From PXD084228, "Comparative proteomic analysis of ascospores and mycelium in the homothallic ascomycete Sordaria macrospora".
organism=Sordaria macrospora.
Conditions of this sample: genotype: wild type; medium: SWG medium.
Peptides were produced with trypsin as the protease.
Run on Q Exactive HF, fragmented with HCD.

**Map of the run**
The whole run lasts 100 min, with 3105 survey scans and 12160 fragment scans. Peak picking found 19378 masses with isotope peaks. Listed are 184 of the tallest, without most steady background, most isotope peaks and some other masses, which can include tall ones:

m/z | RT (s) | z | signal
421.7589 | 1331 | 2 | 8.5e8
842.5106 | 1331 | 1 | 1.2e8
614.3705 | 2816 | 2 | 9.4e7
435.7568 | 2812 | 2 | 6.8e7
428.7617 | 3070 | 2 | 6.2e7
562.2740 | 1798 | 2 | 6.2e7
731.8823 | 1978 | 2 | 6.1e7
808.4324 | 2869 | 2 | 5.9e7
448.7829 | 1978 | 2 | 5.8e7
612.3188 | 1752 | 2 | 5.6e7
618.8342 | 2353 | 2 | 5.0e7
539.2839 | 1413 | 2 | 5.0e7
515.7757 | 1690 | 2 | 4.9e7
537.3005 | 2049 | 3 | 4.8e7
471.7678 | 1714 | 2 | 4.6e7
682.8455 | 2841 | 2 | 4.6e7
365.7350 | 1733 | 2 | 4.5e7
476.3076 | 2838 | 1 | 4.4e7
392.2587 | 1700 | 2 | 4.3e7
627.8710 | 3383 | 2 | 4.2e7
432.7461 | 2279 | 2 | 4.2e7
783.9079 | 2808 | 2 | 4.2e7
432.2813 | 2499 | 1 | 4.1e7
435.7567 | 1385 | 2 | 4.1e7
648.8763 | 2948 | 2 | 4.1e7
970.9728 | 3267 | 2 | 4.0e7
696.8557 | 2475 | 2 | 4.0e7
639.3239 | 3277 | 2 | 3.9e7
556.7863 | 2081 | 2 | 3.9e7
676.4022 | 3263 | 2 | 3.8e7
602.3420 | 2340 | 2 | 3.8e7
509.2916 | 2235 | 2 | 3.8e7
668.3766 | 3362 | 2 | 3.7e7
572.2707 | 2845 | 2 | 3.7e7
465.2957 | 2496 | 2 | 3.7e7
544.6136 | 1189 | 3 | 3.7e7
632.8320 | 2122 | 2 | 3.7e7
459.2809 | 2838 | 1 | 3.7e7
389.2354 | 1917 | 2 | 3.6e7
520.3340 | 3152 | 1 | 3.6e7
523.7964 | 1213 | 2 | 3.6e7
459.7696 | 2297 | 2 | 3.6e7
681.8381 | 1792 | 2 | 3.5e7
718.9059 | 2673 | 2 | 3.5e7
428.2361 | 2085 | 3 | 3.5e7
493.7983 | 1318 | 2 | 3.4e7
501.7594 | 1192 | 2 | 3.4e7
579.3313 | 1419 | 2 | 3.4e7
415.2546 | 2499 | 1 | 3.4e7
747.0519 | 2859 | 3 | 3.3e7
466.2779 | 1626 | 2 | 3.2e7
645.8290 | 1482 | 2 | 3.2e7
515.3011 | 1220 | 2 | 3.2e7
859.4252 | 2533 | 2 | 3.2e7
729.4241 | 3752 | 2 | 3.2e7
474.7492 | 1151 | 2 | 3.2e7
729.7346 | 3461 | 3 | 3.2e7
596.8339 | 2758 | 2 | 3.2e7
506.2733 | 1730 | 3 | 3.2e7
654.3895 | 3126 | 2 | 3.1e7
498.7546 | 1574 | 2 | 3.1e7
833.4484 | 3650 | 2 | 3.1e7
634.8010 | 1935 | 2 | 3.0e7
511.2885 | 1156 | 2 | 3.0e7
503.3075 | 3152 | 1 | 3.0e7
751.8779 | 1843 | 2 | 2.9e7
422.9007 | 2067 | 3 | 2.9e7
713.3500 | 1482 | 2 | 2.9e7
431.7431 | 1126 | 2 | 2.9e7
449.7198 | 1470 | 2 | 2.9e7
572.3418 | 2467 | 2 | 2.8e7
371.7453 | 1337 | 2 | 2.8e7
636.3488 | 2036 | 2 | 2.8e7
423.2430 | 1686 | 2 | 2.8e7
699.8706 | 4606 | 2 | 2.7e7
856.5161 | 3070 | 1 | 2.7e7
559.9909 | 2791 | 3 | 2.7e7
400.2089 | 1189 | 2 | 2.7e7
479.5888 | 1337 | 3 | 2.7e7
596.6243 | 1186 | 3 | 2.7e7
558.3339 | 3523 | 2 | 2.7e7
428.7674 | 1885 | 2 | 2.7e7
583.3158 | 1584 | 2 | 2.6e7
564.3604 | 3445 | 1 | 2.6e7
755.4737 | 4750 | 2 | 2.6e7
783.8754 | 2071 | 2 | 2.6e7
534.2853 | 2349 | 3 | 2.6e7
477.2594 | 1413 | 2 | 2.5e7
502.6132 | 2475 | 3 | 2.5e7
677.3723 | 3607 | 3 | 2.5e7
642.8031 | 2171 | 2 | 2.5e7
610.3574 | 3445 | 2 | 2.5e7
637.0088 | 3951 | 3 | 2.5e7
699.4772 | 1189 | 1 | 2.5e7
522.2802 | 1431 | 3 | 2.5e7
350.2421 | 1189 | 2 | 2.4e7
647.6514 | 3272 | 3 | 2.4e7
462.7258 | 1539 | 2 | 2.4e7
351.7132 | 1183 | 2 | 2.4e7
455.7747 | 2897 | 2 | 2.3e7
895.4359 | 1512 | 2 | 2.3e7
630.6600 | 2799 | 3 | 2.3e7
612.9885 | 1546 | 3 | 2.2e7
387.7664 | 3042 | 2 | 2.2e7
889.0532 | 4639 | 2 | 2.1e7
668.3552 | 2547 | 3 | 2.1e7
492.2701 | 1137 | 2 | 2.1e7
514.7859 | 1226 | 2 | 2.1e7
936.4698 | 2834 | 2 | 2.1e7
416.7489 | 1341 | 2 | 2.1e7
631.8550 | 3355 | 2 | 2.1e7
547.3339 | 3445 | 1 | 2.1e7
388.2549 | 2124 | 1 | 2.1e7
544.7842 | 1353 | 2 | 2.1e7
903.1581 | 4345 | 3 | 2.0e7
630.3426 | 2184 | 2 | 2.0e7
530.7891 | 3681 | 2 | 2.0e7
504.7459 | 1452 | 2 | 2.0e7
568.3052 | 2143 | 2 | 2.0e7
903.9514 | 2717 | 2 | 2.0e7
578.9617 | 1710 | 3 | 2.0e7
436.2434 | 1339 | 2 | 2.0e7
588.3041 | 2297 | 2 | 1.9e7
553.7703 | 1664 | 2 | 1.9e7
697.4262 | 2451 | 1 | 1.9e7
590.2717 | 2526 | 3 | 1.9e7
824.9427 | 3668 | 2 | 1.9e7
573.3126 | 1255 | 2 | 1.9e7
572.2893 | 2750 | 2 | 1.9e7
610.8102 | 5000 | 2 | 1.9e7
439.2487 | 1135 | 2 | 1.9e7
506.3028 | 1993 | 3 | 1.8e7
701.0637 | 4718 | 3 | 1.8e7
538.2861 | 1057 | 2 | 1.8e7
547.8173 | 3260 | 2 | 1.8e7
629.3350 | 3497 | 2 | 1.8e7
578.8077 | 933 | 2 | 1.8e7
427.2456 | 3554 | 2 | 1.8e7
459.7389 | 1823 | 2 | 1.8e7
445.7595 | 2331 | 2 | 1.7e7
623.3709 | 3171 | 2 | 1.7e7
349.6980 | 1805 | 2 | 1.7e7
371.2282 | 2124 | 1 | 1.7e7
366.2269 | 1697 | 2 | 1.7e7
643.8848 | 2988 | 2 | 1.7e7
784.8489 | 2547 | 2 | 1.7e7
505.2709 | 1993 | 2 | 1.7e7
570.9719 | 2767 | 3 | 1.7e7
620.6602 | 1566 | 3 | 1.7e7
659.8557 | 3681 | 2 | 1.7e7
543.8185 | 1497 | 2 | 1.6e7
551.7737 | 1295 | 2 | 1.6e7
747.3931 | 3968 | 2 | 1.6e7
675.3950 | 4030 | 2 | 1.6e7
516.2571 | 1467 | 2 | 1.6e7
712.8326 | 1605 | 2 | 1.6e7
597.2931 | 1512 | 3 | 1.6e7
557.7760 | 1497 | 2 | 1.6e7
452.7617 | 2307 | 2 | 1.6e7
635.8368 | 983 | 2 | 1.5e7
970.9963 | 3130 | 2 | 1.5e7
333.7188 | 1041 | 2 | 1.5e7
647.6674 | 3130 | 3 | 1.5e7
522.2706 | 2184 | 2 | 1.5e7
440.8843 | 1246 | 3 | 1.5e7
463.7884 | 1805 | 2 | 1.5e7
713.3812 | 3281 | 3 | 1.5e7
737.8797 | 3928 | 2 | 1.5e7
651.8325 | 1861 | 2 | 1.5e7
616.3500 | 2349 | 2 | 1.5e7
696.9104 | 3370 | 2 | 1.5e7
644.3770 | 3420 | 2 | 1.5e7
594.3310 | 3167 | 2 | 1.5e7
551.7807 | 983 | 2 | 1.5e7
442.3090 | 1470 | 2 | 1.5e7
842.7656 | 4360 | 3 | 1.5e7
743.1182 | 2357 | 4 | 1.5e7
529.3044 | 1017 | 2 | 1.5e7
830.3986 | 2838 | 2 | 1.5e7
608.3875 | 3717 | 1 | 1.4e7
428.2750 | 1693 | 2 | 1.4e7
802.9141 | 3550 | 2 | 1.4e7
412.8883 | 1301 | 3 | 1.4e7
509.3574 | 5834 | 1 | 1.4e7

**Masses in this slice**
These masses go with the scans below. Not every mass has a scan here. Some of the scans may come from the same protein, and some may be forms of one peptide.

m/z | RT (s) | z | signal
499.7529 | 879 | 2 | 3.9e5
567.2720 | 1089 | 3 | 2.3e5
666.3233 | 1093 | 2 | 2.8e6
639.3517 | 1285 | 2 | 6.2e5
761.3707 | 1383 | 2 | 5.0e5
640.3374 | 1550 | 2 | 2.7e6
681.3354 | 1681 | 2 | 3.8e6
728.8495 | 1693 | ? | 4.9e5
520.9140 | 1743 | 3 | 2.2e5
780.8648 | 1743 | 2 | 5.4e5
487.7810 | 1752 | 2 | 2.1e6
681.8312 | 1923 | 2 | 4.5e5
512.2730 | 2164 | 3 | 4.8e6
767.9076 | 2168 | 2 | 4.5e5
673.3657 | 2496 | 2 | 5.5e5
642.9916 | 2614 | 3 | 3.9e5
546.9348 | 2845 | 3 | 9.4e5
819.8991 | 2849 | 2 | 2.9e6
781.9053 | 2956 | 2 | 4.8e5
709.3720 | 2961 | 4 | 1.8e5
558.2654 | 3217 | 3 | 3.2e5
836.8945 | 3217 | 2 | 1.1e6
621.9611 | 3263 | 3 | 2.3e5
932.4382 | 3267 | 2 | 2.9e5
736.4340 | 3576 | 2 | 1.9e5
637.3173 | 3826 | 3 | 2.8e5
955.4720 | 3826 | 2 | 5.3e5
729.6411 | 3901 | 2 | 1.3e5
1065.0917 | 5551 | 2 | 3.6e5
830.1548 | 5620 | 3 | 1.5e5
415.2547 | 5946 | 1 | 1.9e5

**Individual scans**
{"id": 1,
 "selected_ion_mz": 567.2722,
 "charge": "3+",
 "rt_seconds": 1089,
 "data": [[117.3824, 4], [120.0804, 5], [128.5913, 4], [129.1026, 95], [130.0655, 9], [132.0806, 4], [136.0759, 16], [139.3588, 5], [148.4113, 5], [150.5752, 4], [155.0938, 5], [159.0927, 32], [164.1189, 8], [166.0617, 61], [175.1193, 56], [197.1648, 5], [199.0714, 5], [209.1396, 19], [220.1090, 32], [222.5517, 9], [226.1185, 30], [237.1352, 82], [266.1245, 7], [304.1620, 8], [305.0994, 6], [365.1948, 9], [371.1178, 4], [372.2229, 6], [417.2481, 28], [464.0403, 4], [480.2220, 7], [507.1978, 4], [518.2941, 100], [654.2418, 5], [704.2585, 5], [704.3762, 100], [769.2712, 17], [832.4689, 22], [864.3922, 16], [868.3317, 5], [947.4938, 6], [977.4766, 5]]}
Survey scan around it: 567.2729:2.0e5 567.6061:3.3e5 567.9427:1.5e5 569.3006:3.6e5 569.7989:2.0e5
Ions assigned: y1 +R at 175.1193, y2 +E at 304.1620, y3 +L at 417.2481, y4 +T at 518.2941, y5 +W at 704.3762, y6 +K at 832.4689, y7 +D at 947.4938, b2 +VH at 237.1352, b3 +Q at 365.1948, b4 +D at 480.2220, a2 at 209.1396, int HQ at 266.1245, W immonium at 159.0927
Rank 1: VHQDGSEDKWTLER
ID confidence: 99%
Source protein: pyridoxal 5'-phosphate synthase (SMACR_00947, A0A8S8ZPP2)

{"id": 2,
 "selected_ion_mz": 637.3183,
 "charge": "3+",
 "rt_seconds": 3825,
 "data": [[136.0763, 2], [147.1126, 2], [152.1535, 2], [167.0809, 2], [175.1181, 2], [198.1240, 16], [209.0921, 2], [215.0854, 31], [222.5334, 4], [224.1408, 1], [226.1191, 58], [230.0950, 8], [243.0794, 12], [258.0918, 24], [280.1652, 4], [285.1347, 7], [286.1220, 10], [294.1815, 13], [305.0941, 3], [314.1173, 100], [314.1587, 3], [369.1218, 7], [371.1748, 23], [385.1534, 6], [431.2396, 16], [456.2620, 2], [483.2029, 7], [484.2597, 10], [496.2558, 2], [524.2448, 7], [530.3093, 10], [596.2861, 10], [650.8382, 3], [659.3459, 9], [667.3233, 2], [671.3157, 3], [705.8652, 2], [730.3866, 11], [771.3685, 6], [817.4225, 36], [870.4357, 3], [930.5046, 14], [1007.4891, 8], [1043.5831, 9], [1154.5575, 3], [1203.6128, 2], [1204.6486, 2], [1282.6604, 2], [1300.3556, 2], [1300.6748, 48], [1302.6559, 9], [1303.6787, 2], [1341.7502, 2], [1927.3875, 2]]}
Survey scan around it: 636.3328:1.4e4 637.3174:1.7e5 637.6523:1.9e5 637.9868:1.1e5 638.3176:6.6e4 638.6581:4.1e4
Ions assigned: y1 +K at 147.1126, y2 +F at 294.1815, y3 +H at 431.2396, y4 +V at 530.3093, y5 +E at 659.3459, y6 +A at 730.3866, y7 +S at 817.4225, y8 +I at 930.5046, y9 +L at 1043.5831, y10 +C[Carbamidomethyl] at 1203.6128, y11 +P at 1300.6748, y11++ at 650.8382, b2 +C[Pyro-carbamidomethyl]V at 243.0794, b3 +A at 314.1173, b4 +A at 385.1534, y11-H2O at 1282.6604, y12-H2O++ at 705.8652, a2 at 215.0854, a3 at 286.1220, int PQ-CO at 198.1240, int PQ at 226.1191, int PC[Carbamidomethyl]-CO at 230.0950, int PC[Carbamidomethyl] at 258.0918, int HF at 285.1347, int PC[Carbamidomethyl]L at 371.1748, int PQPC[Carbamidomethyl] at 483.2029, int PC[Carbamidomethyl]LI at 484.2597, int PQPC[Carbamidomethyl]L at 596.2861
Rank 1: C[Pyro-carbamidomethyl]VAAPQPC[Carbamidomethyl]LISAEVHFK
ID confidence: 75%
Source protein: Dihydroneopterin aldolase/epimerase domain-containing protein (SMACR_04808, A0A8S8ZRG6), if the peptide is right

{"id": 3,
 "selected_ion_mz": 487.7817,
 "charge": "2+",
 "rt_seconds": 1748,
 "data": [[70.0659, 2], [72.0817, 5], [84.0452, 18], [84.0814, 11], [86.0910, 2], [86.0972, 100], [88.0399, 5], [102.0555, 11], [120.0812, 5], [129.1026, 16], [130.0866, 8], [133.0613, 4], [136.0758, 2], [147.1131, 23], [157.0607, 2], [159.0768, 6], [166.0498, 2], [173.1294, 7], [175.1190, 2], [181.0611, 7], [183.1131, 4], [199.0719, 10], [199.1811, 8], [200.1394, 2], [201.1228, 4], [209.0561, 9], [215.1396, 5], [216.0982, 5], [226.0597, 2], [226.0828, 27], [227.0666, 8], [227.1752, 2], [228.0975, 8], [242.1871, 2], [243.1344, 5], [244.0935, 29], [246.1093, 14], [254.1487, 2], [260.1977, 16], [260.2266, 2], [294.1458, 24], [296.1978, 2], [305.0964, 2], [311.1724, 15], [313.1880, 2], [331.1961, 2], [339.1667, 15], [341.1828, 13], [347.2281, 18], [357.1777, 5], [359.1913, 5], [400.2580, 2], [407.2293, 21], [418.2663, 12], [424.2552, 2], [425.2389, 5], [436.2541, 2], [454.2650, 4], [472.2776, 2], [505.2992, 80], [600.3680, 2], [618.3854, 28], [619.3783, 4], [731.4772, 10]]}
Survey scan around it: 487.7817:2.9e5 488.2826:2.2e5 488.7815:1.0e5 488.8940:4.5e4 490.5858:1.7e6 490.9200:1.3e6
Ions assigned: y1 +K at 147.1131, y2 +L at 260.1977, y3 +S at 347.2281, y4 +A at 418.2663, y5 +S at 505.2992, y6 +I at 618.3854, b2 +EN at 244.0935, b3 +L at 357.1777, y1-H2O at 129.1026, y1-NH3 at 130.0866, y2-H2O at 242.1871, y4-H2O at 400.2580, y4-NH3++ at 201.1228, y6-H2O at 600.3680, b2-H2O at 226.0828, b2-NH3 at 227.0666, b3-H2O at 339.1667, a1 at 102.0555, a2 at 216.0982, int SA at 159.0768, int LI-CO at 199.1811, int LI at 227.1752, int SAS-H2O at 228.0975, int SAS at 246.1093, int ISAS at 359.1913, E-H2O immonium at 84.0452, K-NH3 immonium at 84.0814, L/I immonium at 86.0972
Rank 1: ENLISASLK
ID confidence: 99%
Source protein: Dihydroneopterin aldolase/epimerase domain-containing protein (SMACR_04808, A0A8S8ZRG6)

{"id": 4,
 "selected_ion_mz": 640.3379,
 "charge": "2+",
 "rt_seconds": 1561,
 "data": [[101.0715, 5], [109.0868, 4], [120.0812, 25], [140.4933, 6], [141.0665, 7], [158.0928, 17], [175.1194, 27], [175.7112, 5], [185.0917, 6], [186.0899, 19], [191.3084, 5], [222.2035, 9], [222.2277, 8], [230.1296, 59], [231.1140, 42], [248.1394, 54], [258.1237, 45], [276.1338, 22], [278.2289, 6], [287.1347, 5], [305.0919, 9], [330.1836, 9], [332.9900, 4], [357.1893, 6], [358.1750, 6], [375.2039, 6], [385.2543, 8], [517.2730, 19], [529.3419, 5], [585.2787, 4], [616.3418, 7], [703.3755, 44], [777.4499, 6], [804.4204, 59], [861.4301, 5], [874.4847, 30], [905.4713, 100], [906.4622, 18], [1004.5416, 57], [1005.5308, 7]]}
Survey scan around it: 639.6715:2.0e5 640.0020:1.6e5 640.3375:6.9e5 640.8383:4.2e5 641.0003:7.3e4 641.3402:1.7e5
Ions assigned: y1 +R at 175.1194, y4 +NVE at 517.2730, y5 +V at 616.3418, y6 +S at 703.3755, y7 +T at 804.4204, y8 +T at 905.4713, y9 +V at 1004.5416, b2 +QF at 276.1338, b3 +V at 375.2039, y1-NH3 at 158.0928, y2-NH3 at 287.1347, b2-H2O at 258.1237, b3-H2O at 357.1893, b3-NH3 at 358.1750, a1 at 101.0715, a2 at 248.1394, F immonium at 120.0812
Rank 1: QFVTTSVNVER
ID confidence: 99%
Source protein: Dihydroneopterin aldolase/epimerase domain-containing protein (SMACR_04808, A0A8S8ZRG6)

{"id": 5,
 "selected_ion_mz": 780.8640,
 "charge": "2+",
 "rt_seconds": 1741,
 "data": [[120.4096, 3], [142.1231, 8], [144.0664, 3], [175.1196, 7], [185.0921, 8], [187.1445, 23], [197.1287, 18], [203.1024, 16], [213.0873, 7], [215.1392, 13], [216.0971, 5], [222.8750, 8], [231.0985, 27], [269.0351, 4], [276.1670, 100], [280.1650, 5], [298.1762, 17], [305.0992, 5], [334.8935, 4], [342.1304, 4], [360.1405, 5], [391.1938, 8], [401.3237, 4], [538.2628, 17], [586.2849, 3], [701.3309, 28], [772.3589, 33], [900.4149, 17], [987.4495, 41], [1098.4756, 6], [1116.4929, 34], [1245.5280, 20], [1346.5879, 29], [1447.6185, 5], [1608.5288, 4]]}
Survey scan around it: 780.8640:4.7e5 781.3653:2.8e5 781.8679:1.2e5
Ions assigned: y1 +R at 175.1196, y2 +T at 276.1670, y3 +D at 391.1938, y4 +F at 538.2628, y5 +Y at 701.3309, y6 +A at 772.3589, y7 +Q at 900.4149, y8 +S at 987.4495, y9 +E at 1116.4929, y10 +E at 1245.5280, y11 +T at 1346.5879, y12 +T at 1447.6185, b2 +LT at 215.1392, y9-H2O at 1098.4756, b2-H2O at 197.1287, b3-H2O at 298.1762, a2 at 187.1445, int TT-H2O at 185.0921, int TT at 203.1024, int TE-H2O at 213.0873, int SQ at 216.0971, int TE at 231.0985, int TEE-H2O at 342.1304, int TEE at 360.1405
Rank 1: LTTEESQAYFDTR
ID confidence: 99%
Source protein: pyridoxal 5'-phosphate synthase (SMACR_00947, A0A8S8ZPP2)

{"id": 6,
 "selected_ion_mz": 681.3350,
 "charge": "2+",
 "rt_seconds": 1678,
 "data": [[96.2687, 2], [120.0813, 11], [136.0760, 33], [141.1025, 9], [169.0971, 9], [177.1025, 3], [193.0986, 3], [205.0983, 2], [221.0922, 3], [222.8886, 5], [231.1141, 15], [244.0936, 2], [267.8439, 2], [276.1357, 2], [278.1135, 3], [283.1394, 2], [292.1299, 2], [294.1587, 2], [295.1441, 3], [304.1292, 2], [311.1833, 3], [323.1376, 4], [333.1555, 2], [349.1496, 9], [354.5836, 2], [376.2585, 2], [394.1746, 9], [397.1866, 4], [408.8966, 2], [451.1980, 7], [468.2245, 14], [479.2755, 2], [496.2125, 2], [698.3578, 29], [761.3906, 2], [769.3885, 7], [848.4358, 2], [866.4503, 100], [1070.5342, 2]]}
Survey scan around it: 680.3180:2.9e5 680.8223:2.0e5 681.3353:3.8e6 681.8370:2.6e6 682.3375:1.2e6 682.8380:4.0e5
Ions assigned: y7 at 698.3578, y8 +A at 769.3885, y9 +P at 866.4503, y11 +GF at 1070.5342, b3 +AGY at 292.1299, b4 +G at 349.1496, b5 +F at 496.2125, y9-H2O at 848.4358, a5 at 468.2245, int PA-CO at 141.1025, int PA at 169.0971, int GF-CO at 177.1025, int GY-CO at 193.0986, int GF at 205.0983, int GY at 221.0922, int GYG at 278.1135, int PNA at 283.1394, int PGR at 311.1833, F immonium at 120.0813, Y immonium at 136.0760
Rank 1: AGYGFPAPGRPNAS
ID confidence: 90%
Source protein: Dihydroneopterin aldolase/epimerase domain-containing protein (SMACR_04808, A0A8S8ZRG6)

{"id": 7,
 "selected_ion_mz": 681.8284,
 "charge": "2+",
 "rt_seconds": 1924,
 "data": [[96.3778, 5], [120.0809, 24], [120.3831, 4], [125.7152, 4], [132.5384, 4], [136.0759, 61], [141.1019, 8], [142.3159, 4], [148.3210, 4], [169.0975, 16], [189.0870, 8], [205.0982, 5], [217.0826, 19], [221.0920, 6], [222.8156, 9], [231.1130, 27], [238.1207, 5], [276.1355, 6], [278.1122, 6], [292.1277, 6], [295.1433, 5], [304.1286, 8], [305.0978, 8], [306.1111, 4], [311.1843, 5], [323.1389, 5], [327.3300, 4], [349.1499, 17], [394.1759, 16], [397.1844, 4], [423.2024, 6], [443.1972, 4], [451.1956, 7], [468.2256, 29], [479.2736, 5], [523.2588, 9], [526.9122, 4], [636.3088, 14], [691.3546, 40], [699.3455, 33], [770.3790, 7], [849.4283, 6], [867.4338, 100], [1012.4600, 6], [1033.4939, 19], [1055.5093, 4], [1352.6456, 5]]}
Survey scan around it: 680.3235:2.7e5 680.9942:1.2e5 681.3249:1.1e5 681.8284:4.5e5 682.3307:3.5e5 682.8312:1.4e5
Against scan 6, this peptide measures about 0.99 Da heavier. Recurring here: scan 6's b3 and b4. Moved by the same mass: scan 6's y7 to 699.3455, y8 to 770.3790, y9 to 867.4338.
Ions assigned: y7 at 699.3455, y8 +A at 770.3790, y9 +P at 867.4338, b3 +AGY at 292.1277, b4 +G at 349.1499, y9-H2O at 849.4283, int PA-CO at 141.1019, int PA at 169.0975, int GF at 205.0982, int GY at 221.0920, int GYG at 278.1122, int PGR at 311.1843, int PAPGR at 479.2736, int PGRPN[Deamidated] at 523.2588, F immonium at 120.0809, Y immonium at 136.0759
Rank 1: AGYGFPAPGRPN[Deamidated]AS
ID confidence: 60%
Source protein: Dihydroneopterin aldolase/epimerase domain-containing protein (SMACR_04808, A0A8S8ZRG6), if the peptide is right

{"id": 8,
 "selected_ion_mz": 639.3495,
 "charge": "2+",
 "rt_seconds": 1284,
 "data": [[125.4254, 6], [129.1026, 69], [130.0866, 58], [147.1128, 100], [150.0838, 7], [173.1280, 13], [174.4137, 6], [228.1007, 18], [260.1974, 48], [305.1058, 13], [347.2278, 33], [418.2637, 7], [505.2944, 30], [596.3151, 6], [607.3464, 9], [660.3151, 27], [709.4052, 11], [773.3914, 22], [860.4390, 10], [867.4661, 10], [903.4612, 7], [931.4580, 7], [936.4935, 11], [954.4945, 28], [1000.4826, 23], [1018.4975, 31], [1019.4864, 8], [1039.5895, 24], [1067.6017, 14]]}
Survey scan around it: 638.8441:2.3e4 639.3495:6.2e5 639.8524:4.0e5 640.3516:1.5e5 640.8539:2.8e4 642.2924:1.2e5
Against scan 3, the neutral mass is about 303.14 Da heavier. The peaks in common include scan 3's y1, y2, y3, y4 and y5. Shifted by that mass: scan 3's b3 to 660.3151 (b5 here).
Ions assigned: y1 +K at 147.1128, y2 +L at 260.1974, y3 +S at 347.2278, y4 +A at 418.2637, y5 +S at 505.2944, b5 at 660.3151, b6 +I at 773.3914, b7 +S at 860.4390, b8 +A at 931.4580, b9 +S at 1018.4975, y1-H2O at 129.1026, y1-NH3 at 130.0866, b5-CH4SO at 596.3151, b8-CH4SO at 867.4661, b9-CH4SO at 954.4945, b9-H2O at 1000.4826, parent-CH4SO++ at 607.3464
Rank 1: M[Oxidation]RENLISASLK
ID confidence: 99%
Source protein: Dihydroneopterin aldolase/epimerase domain-containing protein (SMACR_04808, A0A8S8ZRG6)

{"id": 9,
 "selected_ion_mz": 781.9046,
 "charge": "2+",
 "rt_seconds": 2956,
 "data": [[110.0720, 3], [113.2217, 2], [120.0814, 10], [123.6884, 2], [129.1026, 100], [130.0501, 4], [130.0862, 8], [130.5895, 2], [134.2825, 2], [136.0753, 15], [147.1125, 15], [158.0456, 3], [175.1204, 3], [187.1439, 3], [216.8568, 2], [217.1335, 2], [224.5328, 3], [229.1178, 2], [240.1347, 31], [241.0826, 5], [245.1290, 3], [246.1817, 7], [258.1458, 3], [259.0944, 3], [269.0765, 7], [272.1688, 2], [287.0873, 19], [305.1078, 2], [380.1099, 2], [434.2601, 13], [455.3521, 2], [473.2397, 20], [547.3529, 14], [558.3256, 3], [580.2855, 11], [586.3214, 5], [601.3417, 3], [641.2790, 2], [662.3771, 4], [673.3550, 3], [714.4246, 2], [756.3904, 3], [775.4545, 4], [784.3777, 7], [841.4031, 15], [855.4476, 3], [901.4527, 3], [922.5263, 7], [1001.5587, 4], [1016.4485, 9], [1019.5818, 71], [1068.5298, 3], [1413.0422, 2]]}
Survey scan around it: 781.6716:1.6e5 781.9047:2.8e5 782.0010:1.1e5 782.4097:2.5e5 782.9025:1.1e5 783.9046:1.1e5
Ions assigned: y1 +K at 147.1125, y2 +V at 246.1817, y4 +ST at 434.2601, y5 +I at 547.3529, y6 +D at 662.3771, y7 +L at 775.4545, y8 +F at 922.5263, y9 +P at 1019.5818, b1 +[Formyl]-E at 158.0456, b2 +E at 287.0873, b5 +EKP at 641.2790, b8 +FLD at 1016.4485, y1-H2O at 129.1026, y1-NH3 at 130.0862, y9-H2O at 1001.5587, b2-H2O at 269.0765, a1 at 130.0501, a2 at 259.0944, int PF-CO at 217.1335, int LD at 229.1178, int EK-H2O at 240.1347, int PF at 245.1290, int EK at 258.1458, int PFLD at 473.2397, int PFLDI at 586.3214, int PFLDIS at 673.3550, F immonium at 120.0814
Rank 1: [Formyl]-EEEKPFLDISTVK
ID confidence: 90%
Source protein: Dihydroneopterin aldolase/epimerase domain-containing protein (SMACR_04808, A0A8S8ZRG6)

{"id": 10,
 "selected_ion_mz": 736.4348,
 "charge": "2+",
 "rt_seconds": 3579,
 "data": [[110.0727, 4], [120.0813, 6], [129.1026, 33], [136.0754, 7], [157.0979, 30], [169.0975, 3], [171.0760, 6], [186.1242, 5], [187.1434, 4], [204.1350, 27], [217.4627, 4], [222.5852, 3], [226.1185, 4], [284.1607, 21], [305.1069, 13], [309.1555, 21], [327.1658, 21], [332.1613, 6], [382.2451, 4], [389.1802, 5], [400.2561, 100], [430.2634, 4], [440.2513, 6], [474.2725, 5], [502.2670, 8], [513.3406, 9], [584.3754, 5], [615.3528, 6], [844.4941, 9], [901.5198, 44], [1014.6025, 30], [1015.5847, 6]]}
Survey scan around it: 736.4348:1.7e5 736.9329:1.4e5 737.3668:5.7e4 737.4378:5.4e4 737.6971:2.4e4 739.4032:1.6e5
Ions assigned: y2 +GK at 204.1350, y4 +PV at 400.2561, y5 +L at 513.3406, y6 +A at 584.3754, y8 +PY at 844.4941, y9 +G at 901.5198, y10 +L at 1014.6025, b2 +GV at 157.0979, y2-H2O at 186.1242, y4-H2O at 382.2451, b3-H2O at 226.1185, b4-H2O at 327.1658, b5-H2O at 440.2513, a2 at 129.1026, int PYA at 332.1613, int GPYA at 389.1802, Y immonium at 136.0754
Rank 1: GVSTILGPYALPVGK
ID confidence: 99%
Source protein: Small ribosomal subunit protein mS41 (SMACR_02530, A0A8S8ZLV9)

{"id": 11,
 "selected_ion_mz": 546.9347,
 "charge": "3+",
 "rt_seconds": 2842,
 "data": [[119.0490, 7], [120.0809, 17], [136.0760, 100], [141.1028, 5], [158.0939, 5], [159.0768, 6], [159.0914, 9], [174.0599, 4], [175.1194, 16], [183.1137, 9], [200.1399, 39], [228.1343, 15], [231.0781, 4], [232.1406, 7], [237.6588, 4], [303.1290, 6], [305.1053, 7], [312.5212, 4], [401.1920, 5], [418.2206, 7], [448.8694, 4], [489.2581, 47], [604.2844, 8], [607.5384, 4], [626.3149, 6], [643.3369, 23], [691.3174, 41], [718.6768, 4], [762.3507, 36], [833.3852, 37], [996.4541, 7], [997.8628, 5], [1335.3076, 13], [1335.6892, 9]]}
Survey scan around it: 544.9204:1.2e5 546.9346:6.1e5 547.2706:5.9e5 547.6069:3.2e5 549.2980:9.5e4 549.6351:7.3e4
Ions assigned: y1 +R at 175.1194, y2 +G at 232.1406, y3 +W at 418.2206, y4 +A at 489.2581, y5 +D at 604.2844, y6 +S at 691.3174, y7 +A at 762.3507, y8 +A at 833.3852, y9 +Y at 996.4541, b2 +NL at 228.1343, b6 at 643.3369, y1-NH3 at 158.0939, y3-NH3 at 401.1920, b6-NH3 at 626.3149, a2 at 200.1399, int AS at 159.0768, int STN at 303.1290, Y immonium at 136.0760, W immonium at 159.0914
Rank 1: NLSTNLYAASDAWGR
ID confidence: 99%
Source protein: Dihydroneopterin aldolase/epimerase domain-containing protein (SMACR_04808, A0A8S8ZRG6)

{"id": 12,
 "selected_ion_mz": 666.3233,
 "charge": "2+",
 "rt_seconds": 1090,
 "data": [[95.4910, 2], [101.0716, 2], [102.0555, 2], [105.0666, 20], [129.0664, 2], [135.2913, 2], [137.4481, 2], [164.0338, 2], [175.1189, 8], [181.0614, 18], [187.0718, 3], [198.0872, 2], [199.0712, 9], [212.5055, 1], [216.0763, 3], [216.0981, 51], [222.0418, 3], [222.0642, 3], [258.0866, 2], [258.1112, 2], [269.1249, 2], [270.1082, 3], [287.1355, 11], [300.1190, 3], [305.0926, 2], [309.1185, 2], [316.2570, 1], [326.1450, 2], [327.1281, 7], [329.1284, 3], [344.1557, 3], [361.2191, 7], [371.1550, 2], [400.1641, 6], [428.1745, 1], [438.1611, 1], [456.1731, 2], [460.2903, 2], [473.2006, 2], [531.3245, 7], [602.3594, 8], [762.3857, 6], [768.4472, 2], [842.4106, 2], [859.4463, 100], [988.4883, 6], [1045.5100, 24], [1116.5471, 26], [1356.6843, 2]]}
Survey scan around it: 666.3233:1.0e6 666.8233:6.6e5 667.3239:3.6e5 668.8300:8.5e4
Ions assigned: y1 +R at 175.1189, y3 +SV at 361.2191, y4 +V at 460.2903, y5 +A at 531.3245, y6 +A at 602.3594, y7 +C[Carbamidomethyl] at 762.3857, y8 +P at 859.4463, y9 +E at 988.4883, y10 +G at 1045.5100, y11 +A at 1116.5471, b2 +SQ at 216.0981, b3 +A at 287.1355, b4 +G at 344.1557, b5 +E at 473.2006, b2-H2O at 198.0872, b2-NH3 at 199.0712, b3-H2O at 269.1249, b3-NH3 at 270.1082, b4-H2O at 326.1450, b4-NH3 at 327.1281, b5-NH3 at 456.1731, int AG at 129.0664, int GE at 187.0718, int PC[Carbamidomethyl]A at 329.1284, int PC[Carbamidomethyl]AA at 400.1641, Q immonium at 101.0716, E immonium at 102.0555
Rank 1: SQAGEPC[Carbamidomethyl]AAVSVR
ID confidence: 99%
Source protein: Dihydroneopterin aldolase/epimerase domain-containing protein (SMACR_04808, A0A8S8ZRG6)

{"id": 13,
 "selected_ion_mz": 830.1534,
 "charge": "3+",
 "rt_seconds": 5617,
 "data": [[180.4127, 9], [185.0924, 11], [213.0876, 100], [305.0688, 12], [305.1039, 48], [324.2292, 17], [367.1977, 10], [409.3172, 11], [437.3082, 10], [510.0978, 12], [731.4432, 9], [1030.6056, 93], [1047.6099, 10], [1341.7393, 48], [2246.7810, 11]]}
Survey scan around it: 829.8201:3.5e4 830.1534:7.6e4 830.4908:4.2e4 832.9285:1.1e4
Ions assigned: y9 at 1030.6056, y12 +PDV at 1341.7393, b3 +LPL at 324.2292, b4 +I at 437.3082, b10 at 1047.6099
Rank 1: LPLIPAPTPFVPDVPTFLNLIGR as its M+1 isotope
ID confidence: 60%
Source protein: Small ribosomal subunit protein mS41 (SMACR_02530, A0A8S8ZLV9), if the peptide is right

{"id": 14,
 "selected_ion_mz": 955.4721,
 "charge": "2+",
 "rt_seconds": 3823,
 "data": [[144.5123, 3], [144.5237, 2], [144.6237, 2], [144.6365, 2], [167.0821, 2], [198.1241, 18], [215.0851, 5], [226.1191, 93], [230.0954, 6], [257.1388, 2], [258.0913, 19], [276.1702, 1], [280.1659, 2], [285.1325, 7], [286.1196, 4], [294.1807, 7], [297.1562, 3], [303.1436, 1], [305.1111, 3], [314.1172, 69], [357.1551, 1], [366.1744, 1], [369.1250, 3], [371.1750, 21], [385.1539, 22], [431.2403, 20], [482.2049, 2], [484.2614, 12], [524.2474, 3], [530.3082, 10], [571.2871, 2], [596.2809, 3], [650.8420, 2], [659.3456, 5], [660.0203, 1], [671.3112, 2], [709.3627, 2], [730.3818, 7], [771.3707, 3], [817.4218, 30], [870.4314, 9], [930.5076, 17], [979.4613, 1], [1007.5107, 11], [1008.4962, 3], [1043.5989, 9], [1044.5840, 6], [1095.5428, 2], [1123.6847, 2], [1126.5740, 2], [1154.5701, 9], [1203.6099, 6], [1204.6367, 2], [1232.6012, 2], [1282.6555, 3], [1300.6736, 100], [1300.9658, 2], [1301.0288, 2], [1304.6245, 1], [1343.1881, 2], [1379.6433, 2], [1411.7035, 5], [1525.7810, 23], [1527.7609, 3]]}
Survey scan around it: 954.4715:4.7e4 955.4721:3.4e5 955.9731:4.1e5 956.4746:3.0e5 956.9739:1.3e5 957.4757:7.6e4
Ions assigned: y2 +FK at 294.1807, y3 +H at 431.2403, y4 +V at 530.3082, y5 +E at 659.3456, y6 +A at 730.3818, y7 +S at 817.4218, y8 +I at 930.5076, y9 +L at 1043.5989, y10 +C[Carbamidomethyl] at 1203.6099, y11 +P at 1300.6736, y11++ at 650.8420, y13 +PQ at 1525.7810, b3 +C[Pyro-carbamidomethyl]VA at 314.1172, b4 +A at 385.1539, b5 +P at 482.2049, y2-H2O at 276.1702, y11-H2O at 1282.6555, y12-NH3 at 1411.7035, a2 at 215.0851, a3 at 286.1196, int PQ-CO at 198.1241, int PQ at 226.1191, int PC[Carbamidomethyl]-CO at 230.0954, int HF-CO at 257.1388, int PC[Carbamidomethyl] at 258.0913, int HF at 285.1325, int APQ at 297.1562, int EVH at 366.1744, int PC[Carbamidomethyl]L at 371.1750, int PC[Carbamidomethyl]LI at 484.2614, int PC[Carbamidomethyl]LIS at 571.2871
Rank 1: C[Pyro-carbamidomethyl]VAAPQPC[Carbamidomethyl]LISAEVHFK
ID confidence: 70%
Source protein: Dihydroneopterin aldolase/epimerase domain-containing protein (SMACR_04808, A0A8S8ZRG6), if the peptide is right

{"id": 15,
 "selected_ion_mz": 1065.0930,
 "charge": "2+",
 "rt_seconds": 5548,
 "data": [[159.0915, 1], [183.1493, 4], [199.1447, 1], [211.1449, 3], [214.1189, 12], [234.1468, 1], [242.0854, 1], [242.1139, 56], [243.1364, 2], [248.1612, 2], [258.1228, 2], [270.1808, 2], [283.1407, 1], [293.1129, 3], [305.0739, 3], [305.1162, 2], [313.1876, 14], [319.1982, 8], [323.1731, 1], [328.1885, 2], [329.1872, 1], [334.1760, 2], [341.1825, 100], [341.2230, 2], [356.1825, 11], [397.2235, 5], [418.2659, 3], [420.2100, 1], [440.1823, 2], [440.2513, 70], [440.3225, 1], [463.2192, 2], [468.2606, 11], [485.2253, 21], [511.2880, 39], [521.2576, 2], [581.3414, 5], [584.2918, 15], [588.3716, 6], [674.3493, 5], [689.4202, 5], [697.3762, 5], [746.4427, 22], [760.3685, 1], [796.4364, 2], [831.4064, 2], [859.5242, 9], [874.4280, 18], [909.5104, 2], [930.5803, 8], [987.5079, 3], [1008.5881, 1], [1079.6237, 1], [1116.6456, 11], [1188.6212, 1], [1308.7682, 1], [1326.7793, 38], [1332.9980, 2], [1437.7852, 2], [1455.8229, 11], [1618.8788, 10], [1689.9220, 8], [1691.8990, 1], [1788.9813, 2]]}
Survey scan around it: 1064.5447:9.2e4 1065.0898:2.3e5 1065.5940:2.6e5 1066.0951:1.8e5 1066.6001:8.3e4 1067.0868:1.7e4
Ions assigned: no assignments
Rank 1: no confident match

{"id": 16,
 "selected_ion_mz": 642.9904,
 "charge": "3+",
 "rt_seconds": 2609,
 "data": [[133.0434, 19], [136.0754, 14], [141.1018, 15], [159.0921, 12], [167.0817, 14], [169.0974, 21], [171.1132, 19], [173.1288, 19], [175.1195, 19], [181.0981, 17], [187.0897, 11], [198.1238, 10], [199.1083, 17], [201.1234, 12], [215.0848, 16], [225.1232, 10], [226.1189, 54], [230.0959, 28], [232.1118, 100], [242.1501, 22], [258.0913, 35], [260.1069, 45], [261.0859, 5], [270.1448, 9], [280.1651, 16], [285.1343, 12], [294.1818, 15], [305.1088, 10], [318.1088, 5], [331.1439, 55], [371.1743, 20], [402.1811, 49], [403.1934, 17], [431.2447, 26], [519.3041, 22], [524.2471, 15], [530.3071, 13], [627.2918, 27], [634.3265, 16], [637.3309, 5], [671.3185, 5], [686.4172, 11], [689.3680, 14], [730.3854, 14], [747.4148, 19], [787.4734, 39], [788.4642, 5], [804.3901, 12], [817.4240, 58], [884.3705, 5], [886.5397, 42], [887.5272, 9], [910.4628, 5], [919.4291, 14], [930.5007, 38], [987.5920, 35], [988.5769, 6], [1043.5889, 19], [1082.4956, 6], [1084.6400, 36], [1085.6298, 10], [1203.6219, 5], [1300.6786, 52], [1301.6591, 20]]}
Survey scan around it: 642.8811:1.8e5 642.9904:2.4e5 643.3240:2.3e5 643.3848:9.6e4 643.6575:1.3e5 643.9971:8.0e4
Ions assigned: y2 +FK at 294.1818, y3 +H at 431.2447, y4 +V at 530.3071, y6 +AE at 730.3854, y7 +S at 817.4240, y8 +I at 930.5007, y9 +L at 1043.5889, y10 +C[Carbamidomethyl] at 1203.6219, y11 +P at 1300.6786, b2 +C[Carbamidomethyl]V at 260.1069, b3 +A at 331.1439, b4 +A at 402.1811, b6 +PQ at 627.2918, b8 +PC[Carbamidomethyl] at 884.3705, a1 at 133.0434, a2 at 232.1118, int AP-CO at 141.1018, int AP at 169.0974, int VA at 171.1132, int IS-CO at 173.1288, int PQ-CO at 198.1238, int IS at 201.1234, int PQ at 226.1189, int PC[Carbamidomethyl]-CO at 230.0959, int VAA at 242.1501, int PC[Carbamidomethyl] at 258.0913, int HF at 285.1343, int PC[Carbamidomethyl]L at 371.1743
Rank 1: C[Carbamidomethyl]VAAPQPC[Carbamidomethyl]LISAEVHFK
ID confidence: 99%
Source protein: Dihydroneopterin aldolase/epimerase domain-containing protein (SMACR_04808, A0A8S8ZRG6)

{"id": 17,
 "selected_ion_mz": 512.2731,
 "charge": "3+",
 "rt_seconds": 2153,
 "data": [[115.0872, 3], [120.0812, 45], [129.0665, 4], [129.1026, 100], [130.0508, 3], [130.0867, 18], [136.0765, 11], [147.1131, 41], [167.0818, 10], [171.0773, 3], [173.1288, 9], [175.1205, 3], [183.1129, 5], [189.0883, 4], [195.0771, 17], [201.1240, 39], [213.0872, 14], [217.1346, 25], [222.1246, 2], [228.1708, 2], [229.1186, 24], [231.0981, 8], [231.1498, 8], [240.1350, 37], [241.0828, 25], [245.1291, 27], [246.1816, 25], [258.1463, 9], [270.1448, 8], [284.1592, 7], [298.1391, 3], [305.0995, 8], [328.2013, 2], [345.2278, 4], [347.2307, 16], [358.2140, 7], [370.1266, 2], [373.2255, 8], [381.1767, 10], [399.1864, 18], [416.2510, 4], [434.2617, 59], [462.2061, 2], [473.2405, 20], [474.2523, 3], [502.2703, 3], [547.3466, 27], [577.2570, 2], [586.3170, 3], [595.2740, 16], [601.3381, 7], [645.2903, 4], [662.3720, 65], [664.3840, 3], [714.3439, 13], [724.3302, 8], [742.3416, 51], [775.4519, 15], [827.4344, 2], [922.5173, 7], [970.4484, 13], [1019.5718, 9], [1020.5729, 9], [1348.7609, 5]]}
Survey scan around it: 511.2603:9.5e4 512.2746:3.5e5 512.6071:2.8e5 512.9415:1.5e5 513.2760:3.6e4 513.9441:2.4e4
Against scan 9, this peptide measures about 28.00 Da lighter. Shared peaks include scan 9's y1, y2, y4, y5, y6, y7, y8 and y9.
Ions assigned: y1 +K at 147.1131, y2 +V at 246.1816, y3 +T at 347.2307, y4 +S at 434.2617, y5 +I at 547.3466, y6 +D at 662.3720, y7 +L at 775.4519, y8 +F at 922.5173, y9 +P at 1019.5718, y1-H2O at 129.1026, y1-NH3 at 130.0867, y2-H2O at 228.1708, y4-H2O at 416.2510, b2-H2O at 241.0828, b3-H2O at 370.1266, b5-H2O at 595.2740, b5-H2O++ at 298.1391, b6-H2O at 742.3416, b8-H2O at 970.4484, a2 at 231.0981, int ST-H2O at 171.0773, int IS-CO at 173.1288, int IS-H2O at 183.1129, int ST at 189.0883, int IS at 201.1240, int PF-CO at 217.1346, int LD at 229.1186, int EK-H2O at 240.1350, int PF at 245.1291, int EK at 258.1463, int PFL at 358.2140, int KPF at 373.2255, int PFLD at 473.2405, int EKPF at 502.2703, F immonium at 120.0812, y9 M+1 at 1020.5729
Rank 1: EEEKPFLDISTVK
ID confidence: 99%
Source protein: Dihydroneopterin aldolase/epimerase domain-containing protein (SMACR_04808, A0A8S8ZRG6)

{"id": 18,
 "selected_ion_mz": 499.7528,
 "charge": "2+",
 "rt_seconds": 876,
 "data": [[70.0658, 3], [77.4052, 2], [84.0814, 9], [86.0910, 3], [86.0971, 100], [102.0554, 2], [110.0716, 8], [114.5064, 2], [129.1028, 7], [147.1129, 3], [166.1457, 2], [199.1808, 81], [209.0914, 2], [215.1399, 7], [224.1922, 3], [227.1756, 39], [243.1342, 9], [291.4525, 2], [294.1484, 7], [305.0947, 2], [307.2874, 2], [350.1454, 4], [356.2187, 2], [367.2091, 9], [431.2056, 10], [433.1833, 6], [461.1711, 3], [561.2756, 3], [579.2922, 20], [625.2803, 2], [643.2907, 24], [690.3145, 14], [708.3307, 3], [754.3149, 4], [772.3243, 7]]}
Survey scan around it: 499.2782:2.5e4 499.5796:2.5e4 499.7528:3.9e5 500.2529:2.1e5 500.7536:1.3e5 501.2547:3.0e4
Ions assigned: y1 +K at 147.1129, y2 +M[Oxidation] at 294.1484, y3 +H at 431.2056, y5 +PD at 643.2907, y6 +E at 772.3243, b2 +LL at 227.1756, b3 +E at 356.2187, y1-H2O at 129.1028, y3-CH4SO at 367.2091, y5-CH4SO at 579.2922, y5-H2O at 625.2803, y6-CH4SO at 708.3307, y6-H2O at 754.3149, a2 at 199.1808, int LE-CO at 215.1399, int LE at 243.1342, int PDH at 350.1454, P immonium at 70.0658, K-NH3 immonium at 84.0814, L/I immonium at 86.0971, E immonium at 102.0554, H immonium at 110.0716
Rank 1: LLEPDHM[Oxidation]K
ID confidence: 99%
Source protein: Dihydroneopterin aldolase/epimerase domain-containing protein (SMACR_04808, A0A8S8ZRG6)

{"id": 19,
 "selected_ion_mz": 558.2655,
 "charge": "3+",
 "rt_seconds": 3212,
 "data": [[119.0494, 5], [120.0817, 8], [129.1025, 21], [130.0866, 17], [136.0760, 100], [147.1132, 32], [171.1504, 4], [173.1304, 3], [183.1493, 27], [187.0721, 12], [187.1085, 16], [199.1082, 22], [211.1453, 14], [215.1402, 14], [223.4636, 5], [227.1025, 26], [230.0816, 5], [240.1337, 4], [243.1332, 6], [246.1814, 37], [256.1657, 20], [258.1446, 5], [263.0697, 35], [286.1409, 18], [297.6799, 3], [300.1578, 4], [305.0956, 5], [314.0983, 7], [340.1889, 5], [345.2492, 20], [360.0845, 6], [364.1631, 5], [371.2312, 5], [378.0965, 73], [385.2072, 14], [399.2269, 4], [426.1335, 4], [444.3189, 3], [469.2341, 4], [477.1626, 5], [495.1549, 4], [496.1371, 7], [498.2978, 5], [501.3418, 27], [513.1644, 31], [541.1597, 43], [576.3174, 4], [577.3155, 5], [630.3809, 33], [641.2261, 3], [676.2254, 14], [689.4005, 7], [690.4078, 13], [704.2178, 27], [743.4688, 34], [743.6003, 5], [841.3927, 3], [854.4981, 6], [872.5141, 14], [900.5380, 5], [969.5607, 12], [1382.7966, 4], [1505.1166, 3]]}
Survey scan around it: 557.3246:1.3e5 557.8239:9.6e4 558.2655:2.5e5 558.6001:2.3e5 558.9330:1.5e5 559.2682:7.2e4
Ions assigned: y1 +K at 147.1132, y2 +V at 246.1814, y3 +V at 345.2492, y3++ at 173.1304, y4 +V at 444.3189, y5 +G at 501.3418, y6 +E at 630.3809, y7 +L at 743.4688, y8 +E at 872.5141, y9 +P at 969.5607, b2 +M[Oxidation]D at 263.0697, b3 +D at 378.0965, b4 +Y at 541.1597, b5 +Y at 704.2178, y1-H2O at 129.1025, y1-NH3 at 130.0866, y8-H2O at 854.4981, b3-CH4SO at 314.0983, b3-H2O at 360.0845, b4-CH4SO at 477.1626, a4 at 513.1644, a5 at 676.2254, int EG at 187.0721, int PE-CO at 199.1082, int EL-CO at 215.1402, int PE at 227.1025, int EL at 243.1332, int GVV at 256.1657, int EGV at 286.1409, int LEG at 300.1578, int PEL at 340.1889, int EGVV at 385.2072, int LEGV at 399.2269, Y immonium at 136.0760
Rank 1: M[Oxidation]DDYYPELEGVVVK
ID confidence: 99%
Source protein: Dihydroneopterin aldolase/epimerase domain-containing protein (SMACR_04808, A0A8S8ZRG6)

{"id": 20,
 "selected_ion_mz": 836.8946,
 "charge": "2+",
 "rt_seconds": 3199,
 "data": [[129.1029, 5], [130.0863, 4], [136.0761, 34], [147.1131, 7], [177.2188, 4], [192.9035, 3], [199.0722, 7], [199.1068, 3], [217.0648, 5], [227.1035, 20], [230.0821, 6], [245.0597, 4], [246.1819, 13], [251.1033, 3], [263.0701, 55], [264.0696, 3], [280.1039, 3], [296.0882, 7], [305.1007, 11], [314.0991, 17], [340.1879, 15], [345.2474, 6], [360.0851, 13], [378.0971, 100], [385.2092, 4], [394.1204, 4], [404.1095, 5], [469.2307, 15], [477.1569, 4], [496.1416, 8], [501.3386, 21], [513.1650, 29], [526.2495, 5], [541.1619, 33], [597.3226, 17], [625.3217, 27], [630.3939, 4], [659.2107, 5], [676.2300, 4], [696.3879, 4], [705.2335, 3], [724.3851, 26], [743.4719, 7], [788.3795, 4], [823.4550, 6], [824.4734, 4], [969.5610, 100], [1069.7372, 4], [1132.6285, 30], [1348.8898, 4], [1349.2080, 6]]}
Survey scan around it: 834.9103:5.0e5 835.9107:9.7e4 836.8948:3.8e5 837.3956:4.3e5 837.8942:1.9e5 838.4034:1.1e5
Same neutral mass as scan 19, in a different charge state and at about the same time. Recurring here: that scan's b3, b4, y1, y2, y3, y5, y7 and y9.
Ions assigned: y1 +K at 147.1131, y2 +V at 246.1819, y3 +V at 345.2474, y5 +GV at 501.3386, y7 +LE at 743.4719, y9 +PE at 969.5610, y10 +Y at 1132.6285, b2 +M[Oxidation]D at 263.0701, b3 +D at 378.0971, b4 +Y at 541.1619, y1-H2O at 129.1029, y1-NH3 at 130.0863, b2-CH4SO at 199.0722, b2-H2O at 245.0597, b3-CH4SO at 314.0991, b3-H2O at 360.0851, a4 at 513.1650, int PE-CO at 199.1068, int PE at 227.1035, int PEL at 340.1879, int EGVV at 385.2092, int PELE at 469.2307, int PELEG at 526.2495, int PELEGV at 625.3217, Y immonium at 136.0761
Rank 1: M[Oxidation]DDYYPELEGVVVK
ID confidence: 99%
Source protein: Dihydroneopterin aldolase/epimerase domain-containing protein (SMACR_04808, A0A8S8ZRG6)

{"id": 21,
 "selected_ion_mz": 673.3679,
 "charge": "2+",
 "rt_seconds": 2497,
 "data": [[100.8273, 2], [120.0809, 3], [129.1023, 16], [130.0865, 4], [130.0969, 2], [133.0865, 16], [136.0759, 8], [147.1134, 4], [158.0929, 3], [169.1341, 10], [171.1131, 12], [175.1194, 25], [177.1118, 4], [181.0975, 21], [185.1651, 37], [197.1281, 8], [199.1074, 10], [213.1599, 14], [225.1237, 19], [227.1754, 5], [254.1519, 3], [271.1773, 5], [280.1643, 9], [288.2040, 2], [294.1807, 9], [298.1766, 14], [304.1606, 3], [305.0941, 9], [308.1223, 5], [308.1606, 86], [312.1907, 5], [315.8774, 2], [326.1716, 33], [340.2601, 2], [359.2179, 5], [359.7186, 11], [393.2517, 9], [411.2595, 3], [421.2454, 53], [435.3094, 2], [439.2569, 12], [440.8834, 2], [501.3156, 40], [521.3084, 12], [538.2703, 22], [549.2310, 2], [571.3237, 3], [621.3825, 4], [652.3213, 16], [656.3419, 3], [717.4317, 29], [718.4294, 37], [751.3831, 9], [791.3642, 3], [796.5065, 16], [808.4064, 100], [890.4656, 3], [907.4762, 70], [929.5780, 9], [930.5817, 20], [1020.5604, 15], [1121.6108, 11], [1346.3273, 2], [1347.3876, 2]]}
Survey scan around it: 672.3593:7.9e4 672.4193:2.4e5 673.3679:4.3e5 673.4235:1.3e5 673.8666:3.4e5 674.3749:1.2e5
Ions assigned: y1 +R at 175.1194, y2 +E at 304.1606, y4 +PH at 538.2703, y5 +N at 652.3213, y6 +V at 751.3831, y7 +G at 808.4064, y8 +V at 907.4762, y9 +L at 1020.5604, y10 +T at 1121.6108, b2 +[Formyl]-VP at 225.1237, b3 +T at 326.1716, b4 +L at 439.2569, y1-NH3 at 158.0929, b3-H2O at 308.1606, b4-H2O at 421.2454, a2 at 197.1281, a3 at 298.1766, a4 at 411.2595, int PT-CO at 171.1131, int PT-H2O at 181.0975, int LV-CO at 185.1651, int PT at 199.1074, int LV at 213.1599, int PTL-H2O at 294.1807, int PTL at 312.1907
Rank 1: [Formyl]-VPTLVGVNPHER
ID confidence: 85%
Source protein: Dihydroneopterin aldolase/epimerase domain-containing protein (SMACR_04808, A0A8S8ZRG6)

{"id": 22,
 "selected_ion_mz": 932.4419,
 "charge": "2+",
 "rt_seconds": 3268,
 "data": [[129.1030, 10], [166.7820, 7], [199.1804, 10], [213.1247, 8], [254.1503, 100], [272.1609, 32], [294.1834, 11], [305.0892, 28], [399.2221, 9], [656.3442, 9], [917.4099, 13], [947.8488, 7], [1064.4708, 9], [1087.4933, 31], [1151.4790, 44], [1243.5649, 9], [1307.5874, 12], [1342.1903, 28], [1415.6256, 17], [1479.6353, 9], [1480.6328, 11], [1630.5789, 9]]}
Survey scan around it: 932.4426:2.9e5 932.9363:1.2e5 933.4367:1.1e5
Ions assigned: y2 +FK at 294.1834, y5 +SQF at 656.3442, y7 +TC[Carbamidomethyl] at 917.4099, y8 +M[Oxidation] at 1064.4708, y9 +S at 1151.4790, y11 +GV at 1307.5874, y13 +GD at 1479.6353, b3 +ASL at 272.1609, y1-H2O at 129.1030, y9-CH4SO at 1087.4933, b3-H2O at 254.1503, y13 M+1 at 1480.6328
Rank 1: ASLLGDGVSM[Oxidation]TC[Carbamidomethyl]SQFFK
ID confidence: 99%
Source protein: Dihydroneopterin aldolase/epimerase domain-containing protein (SMACR_04808, A0A8S8ZRG6)

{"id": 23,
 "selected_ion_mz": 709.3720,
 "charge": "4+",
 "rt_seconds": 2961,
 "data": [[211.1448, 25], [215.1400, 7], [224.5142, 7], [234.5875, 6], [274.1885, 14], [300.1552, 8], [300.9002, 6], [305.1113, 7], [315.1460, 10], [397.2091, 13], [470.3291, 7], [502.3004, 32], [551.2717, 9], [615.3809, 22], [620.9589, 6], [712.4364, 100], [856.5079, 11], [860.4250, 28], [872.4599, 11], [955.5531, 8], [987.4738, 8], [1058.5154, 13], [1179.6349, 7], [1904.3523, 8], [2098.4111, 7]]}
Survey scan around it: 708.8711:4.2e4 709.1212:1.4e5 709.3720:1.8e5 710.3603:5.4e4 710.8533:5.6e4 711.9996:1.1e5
Ions assigned: y2 +VR at 274.1885, y4 +VE at 502.3004, y5 +I at 615.3809, y6 +P at 712.4364, y7 +C[Carbamidomethyl] at 872.4599, y8 +D at 987.4738, y9 +A at 1058.5154, b2 +WQ at 315.1460, b4 +VH at 551.2717, int PL at 211.1448, int LAD at 300.1552, int PLAD at 397.2091
Rank 1: WQVHIQM[Oxidation]EKPTAVPLADC[Carbamidomethyl]PIVEVR as its M+2 isotope
ID confidence: 85%
Source protein: Dihydroneopterin aldolase/epimerase domain-containing protein (SMACR_04808, A0A8S8ZRG6)

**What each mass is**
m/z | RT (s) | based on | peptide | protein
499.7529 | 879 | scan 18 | LLEPDHM[Oxidation]K | Dihydroneopterin aldolase/epimerase domain-containing protein (A0A8S8ZRG6)
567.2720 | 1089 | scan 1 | VHQDGSEDKWTLER | pyridoxal 5'-phosphate synthase (A0A8S8ZPP2)
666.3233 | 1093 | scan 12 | SQAGEPC[Carbamidomethyl]AAVSVR | Dihydroneopterin aldolase/epimerase domain-containing protein (A0A8S8ZRG6)
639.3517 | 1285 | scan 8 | M[Oxidation]RENLISASLK | Dihydroneopterin aldolase/epimerase domain-containing protein (A0A8S8ZRG6)
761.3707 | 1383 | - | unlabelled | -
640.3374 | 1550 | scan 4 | QFVTTSVNVER | Dihydroneopterin aldolase/epimerase domain-containing protein (A0A8S8ZRG6)
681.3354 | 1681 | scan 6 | AGYGFPAPGRPNAS | Dihydroneopterin aldolase/epimerase domain-containing protein (A0A8S8ZRG6)
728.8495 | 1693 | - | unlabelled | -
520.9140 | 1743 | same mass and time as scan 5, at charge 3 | LTTEESQAYFDTR | pyridoxal 5'-phosphate synthase (A0A8S8ZPP2)
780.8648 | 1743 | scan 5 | LTTEESQAYFDTR | pyridoxal 5'-phosphate synthase (A0A8S8ZPP2)
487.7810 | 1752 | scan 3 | ENLISASLK | Dihydroneopterin aldolase/epimerase domain-containing protein (A0A8S8ZRG6)
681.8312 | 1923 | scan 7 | AGYGFPAPGRPN[Deamidated]AS (uncertain) | Dihydroneopterin aldolase/epimerase domain-containing protein (A0A8S8ZRG6), if the peptide is right
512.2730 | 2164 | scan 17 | EEEKPFLDISTVK | Dihydroneopterin aldolase/epimerase domain-containing protein (A0A8S8ZRG6)
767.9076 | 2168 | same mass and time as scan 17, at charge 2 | EEEKPFLDISTVK | Dihydroneopterin aldolase/epimerase domain-containing protein (A0A8S8ZRG6)
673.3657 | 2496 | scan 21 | [Formyl]-VPTLVGVNPHER | Dihydroneopterin aldolase/epimerase domain-containing protein (A0A8S8ZRG6)
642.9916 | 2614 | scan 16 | C[Carbamidomethyl]VAAPQPC[Carbamidomethyl]LISAEVHFK | Dihydroneopterin aldolase/epimerase domain-containing protein (A0A8S8ZRG6)
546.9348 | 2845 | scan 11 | NLSTNLYAASDAWGR | Dihydroneopterin aldolase/epimerase domain-containing protein (A0A8S8ZRG6)
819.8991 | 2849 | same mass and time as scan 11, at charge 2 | NLSTNLYAASDAWGR | Dihydroneopterin aldolase/epimerase domain-containing protein (A0A8S8ZRG6)
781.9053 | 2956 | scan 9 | [Formyl]-EEEKPFLDISTVK | Dihydroneopterin aldolase/epimerase domain-containing protein (A0A8S8ZRG6)
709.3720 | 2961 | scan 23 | WQVHIQM[Oxidation]EKPTAVPLADC[Carbamidomethyl]PIVEVR as its M+2 isotope | Dihydroneopterin aldolase/epimerase domain-containing protein (A0A8S8ZRG6)
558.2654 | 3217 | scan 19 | M[Oxidation]DDYYPELEGVVVK | Dihydroneopterin aldolase/epimerase domain-containing protein (A0A8S8ZRG6)
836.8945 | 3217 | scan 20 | M[Oxidation]DDYYPELEGVVVK | Dihydroneopterin aldolase/epimerase domain-containing protein (A0A8S8ZRG6)
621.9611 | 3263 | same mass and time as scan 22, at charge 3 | ASLLGDGVSM[Oxidation]TC[Carbamidomethyl]SQFFK | Dihydroneopterin aldolase/epimerase domain-containing protein (A0A8S8ZRG6)
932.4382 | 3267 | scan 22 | ASLLGDGVSM[Oxidation]TC[Carbamidomethyl]SQFFK | Dihydroneopterin aldolase/epimerase domain-containing protein (A0A8S8ZRG6)
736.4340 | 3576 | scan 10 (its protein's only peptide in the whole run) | GVSTILGPYALPVGK | Small ribosomal subunit protein mS41 (A0A8S8ZLV9) (rests on one peptide)
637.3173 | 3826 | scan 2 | C[Pyro-carbamidomethyl]VAAPQPC[Carbamidomethyl]LISAEVHFK (uncertain) | Dihydroneopterin aldolase/epimerase domain-containing protein (A0A8S8ZRG6), if the peptide is right
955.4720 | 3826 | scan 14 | C[Pyro-carbamidomethyl]VAAPQPC[Carbamidomethyl]LISAEVHFK (uncertain) | Dihydroneopterin aldolase/epimerase domain-containing protein (A0A8S8ZRG6), if the peptide is right
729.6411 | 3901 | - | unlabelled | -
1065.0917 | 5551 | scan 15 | unlabelled | -
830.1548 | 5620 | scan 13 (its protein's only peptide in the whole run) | LPLIPAPTPFVPDVPTFLNLIGR as its M+1 isotope (uncertain) | Small ribosomal subunit protein mS41 (A0A8S8ZLV9), if the peptide is right (rests on one peptide)
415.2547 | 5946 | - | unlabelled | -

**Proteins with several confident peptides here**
- Scans 1 and 5: 2 peptides of pyridoxal 5'-phosphate synthase (SMACR_00947, A0A8S8ZPP2). These scans cover residues 185-197 and 281-294 of its 297 residues.
- Scans 3, 4, 6, 8, 9, 11, 12, 16, 17, 18, 19, 20, 21, 22 and 23: 13 peptides of Dihydroneopterin aldolase/epimerase domain-containing protein (SMACR_04808, A0A8S8ZRG6). These scans cover residues 13-40, 42-58, 132-144, 155-171, 178-188, 194-205, 209-219, 223-236, 257-264 and 269-306 of its 306 residues. Scans 2, 7 and 14 may belong here too.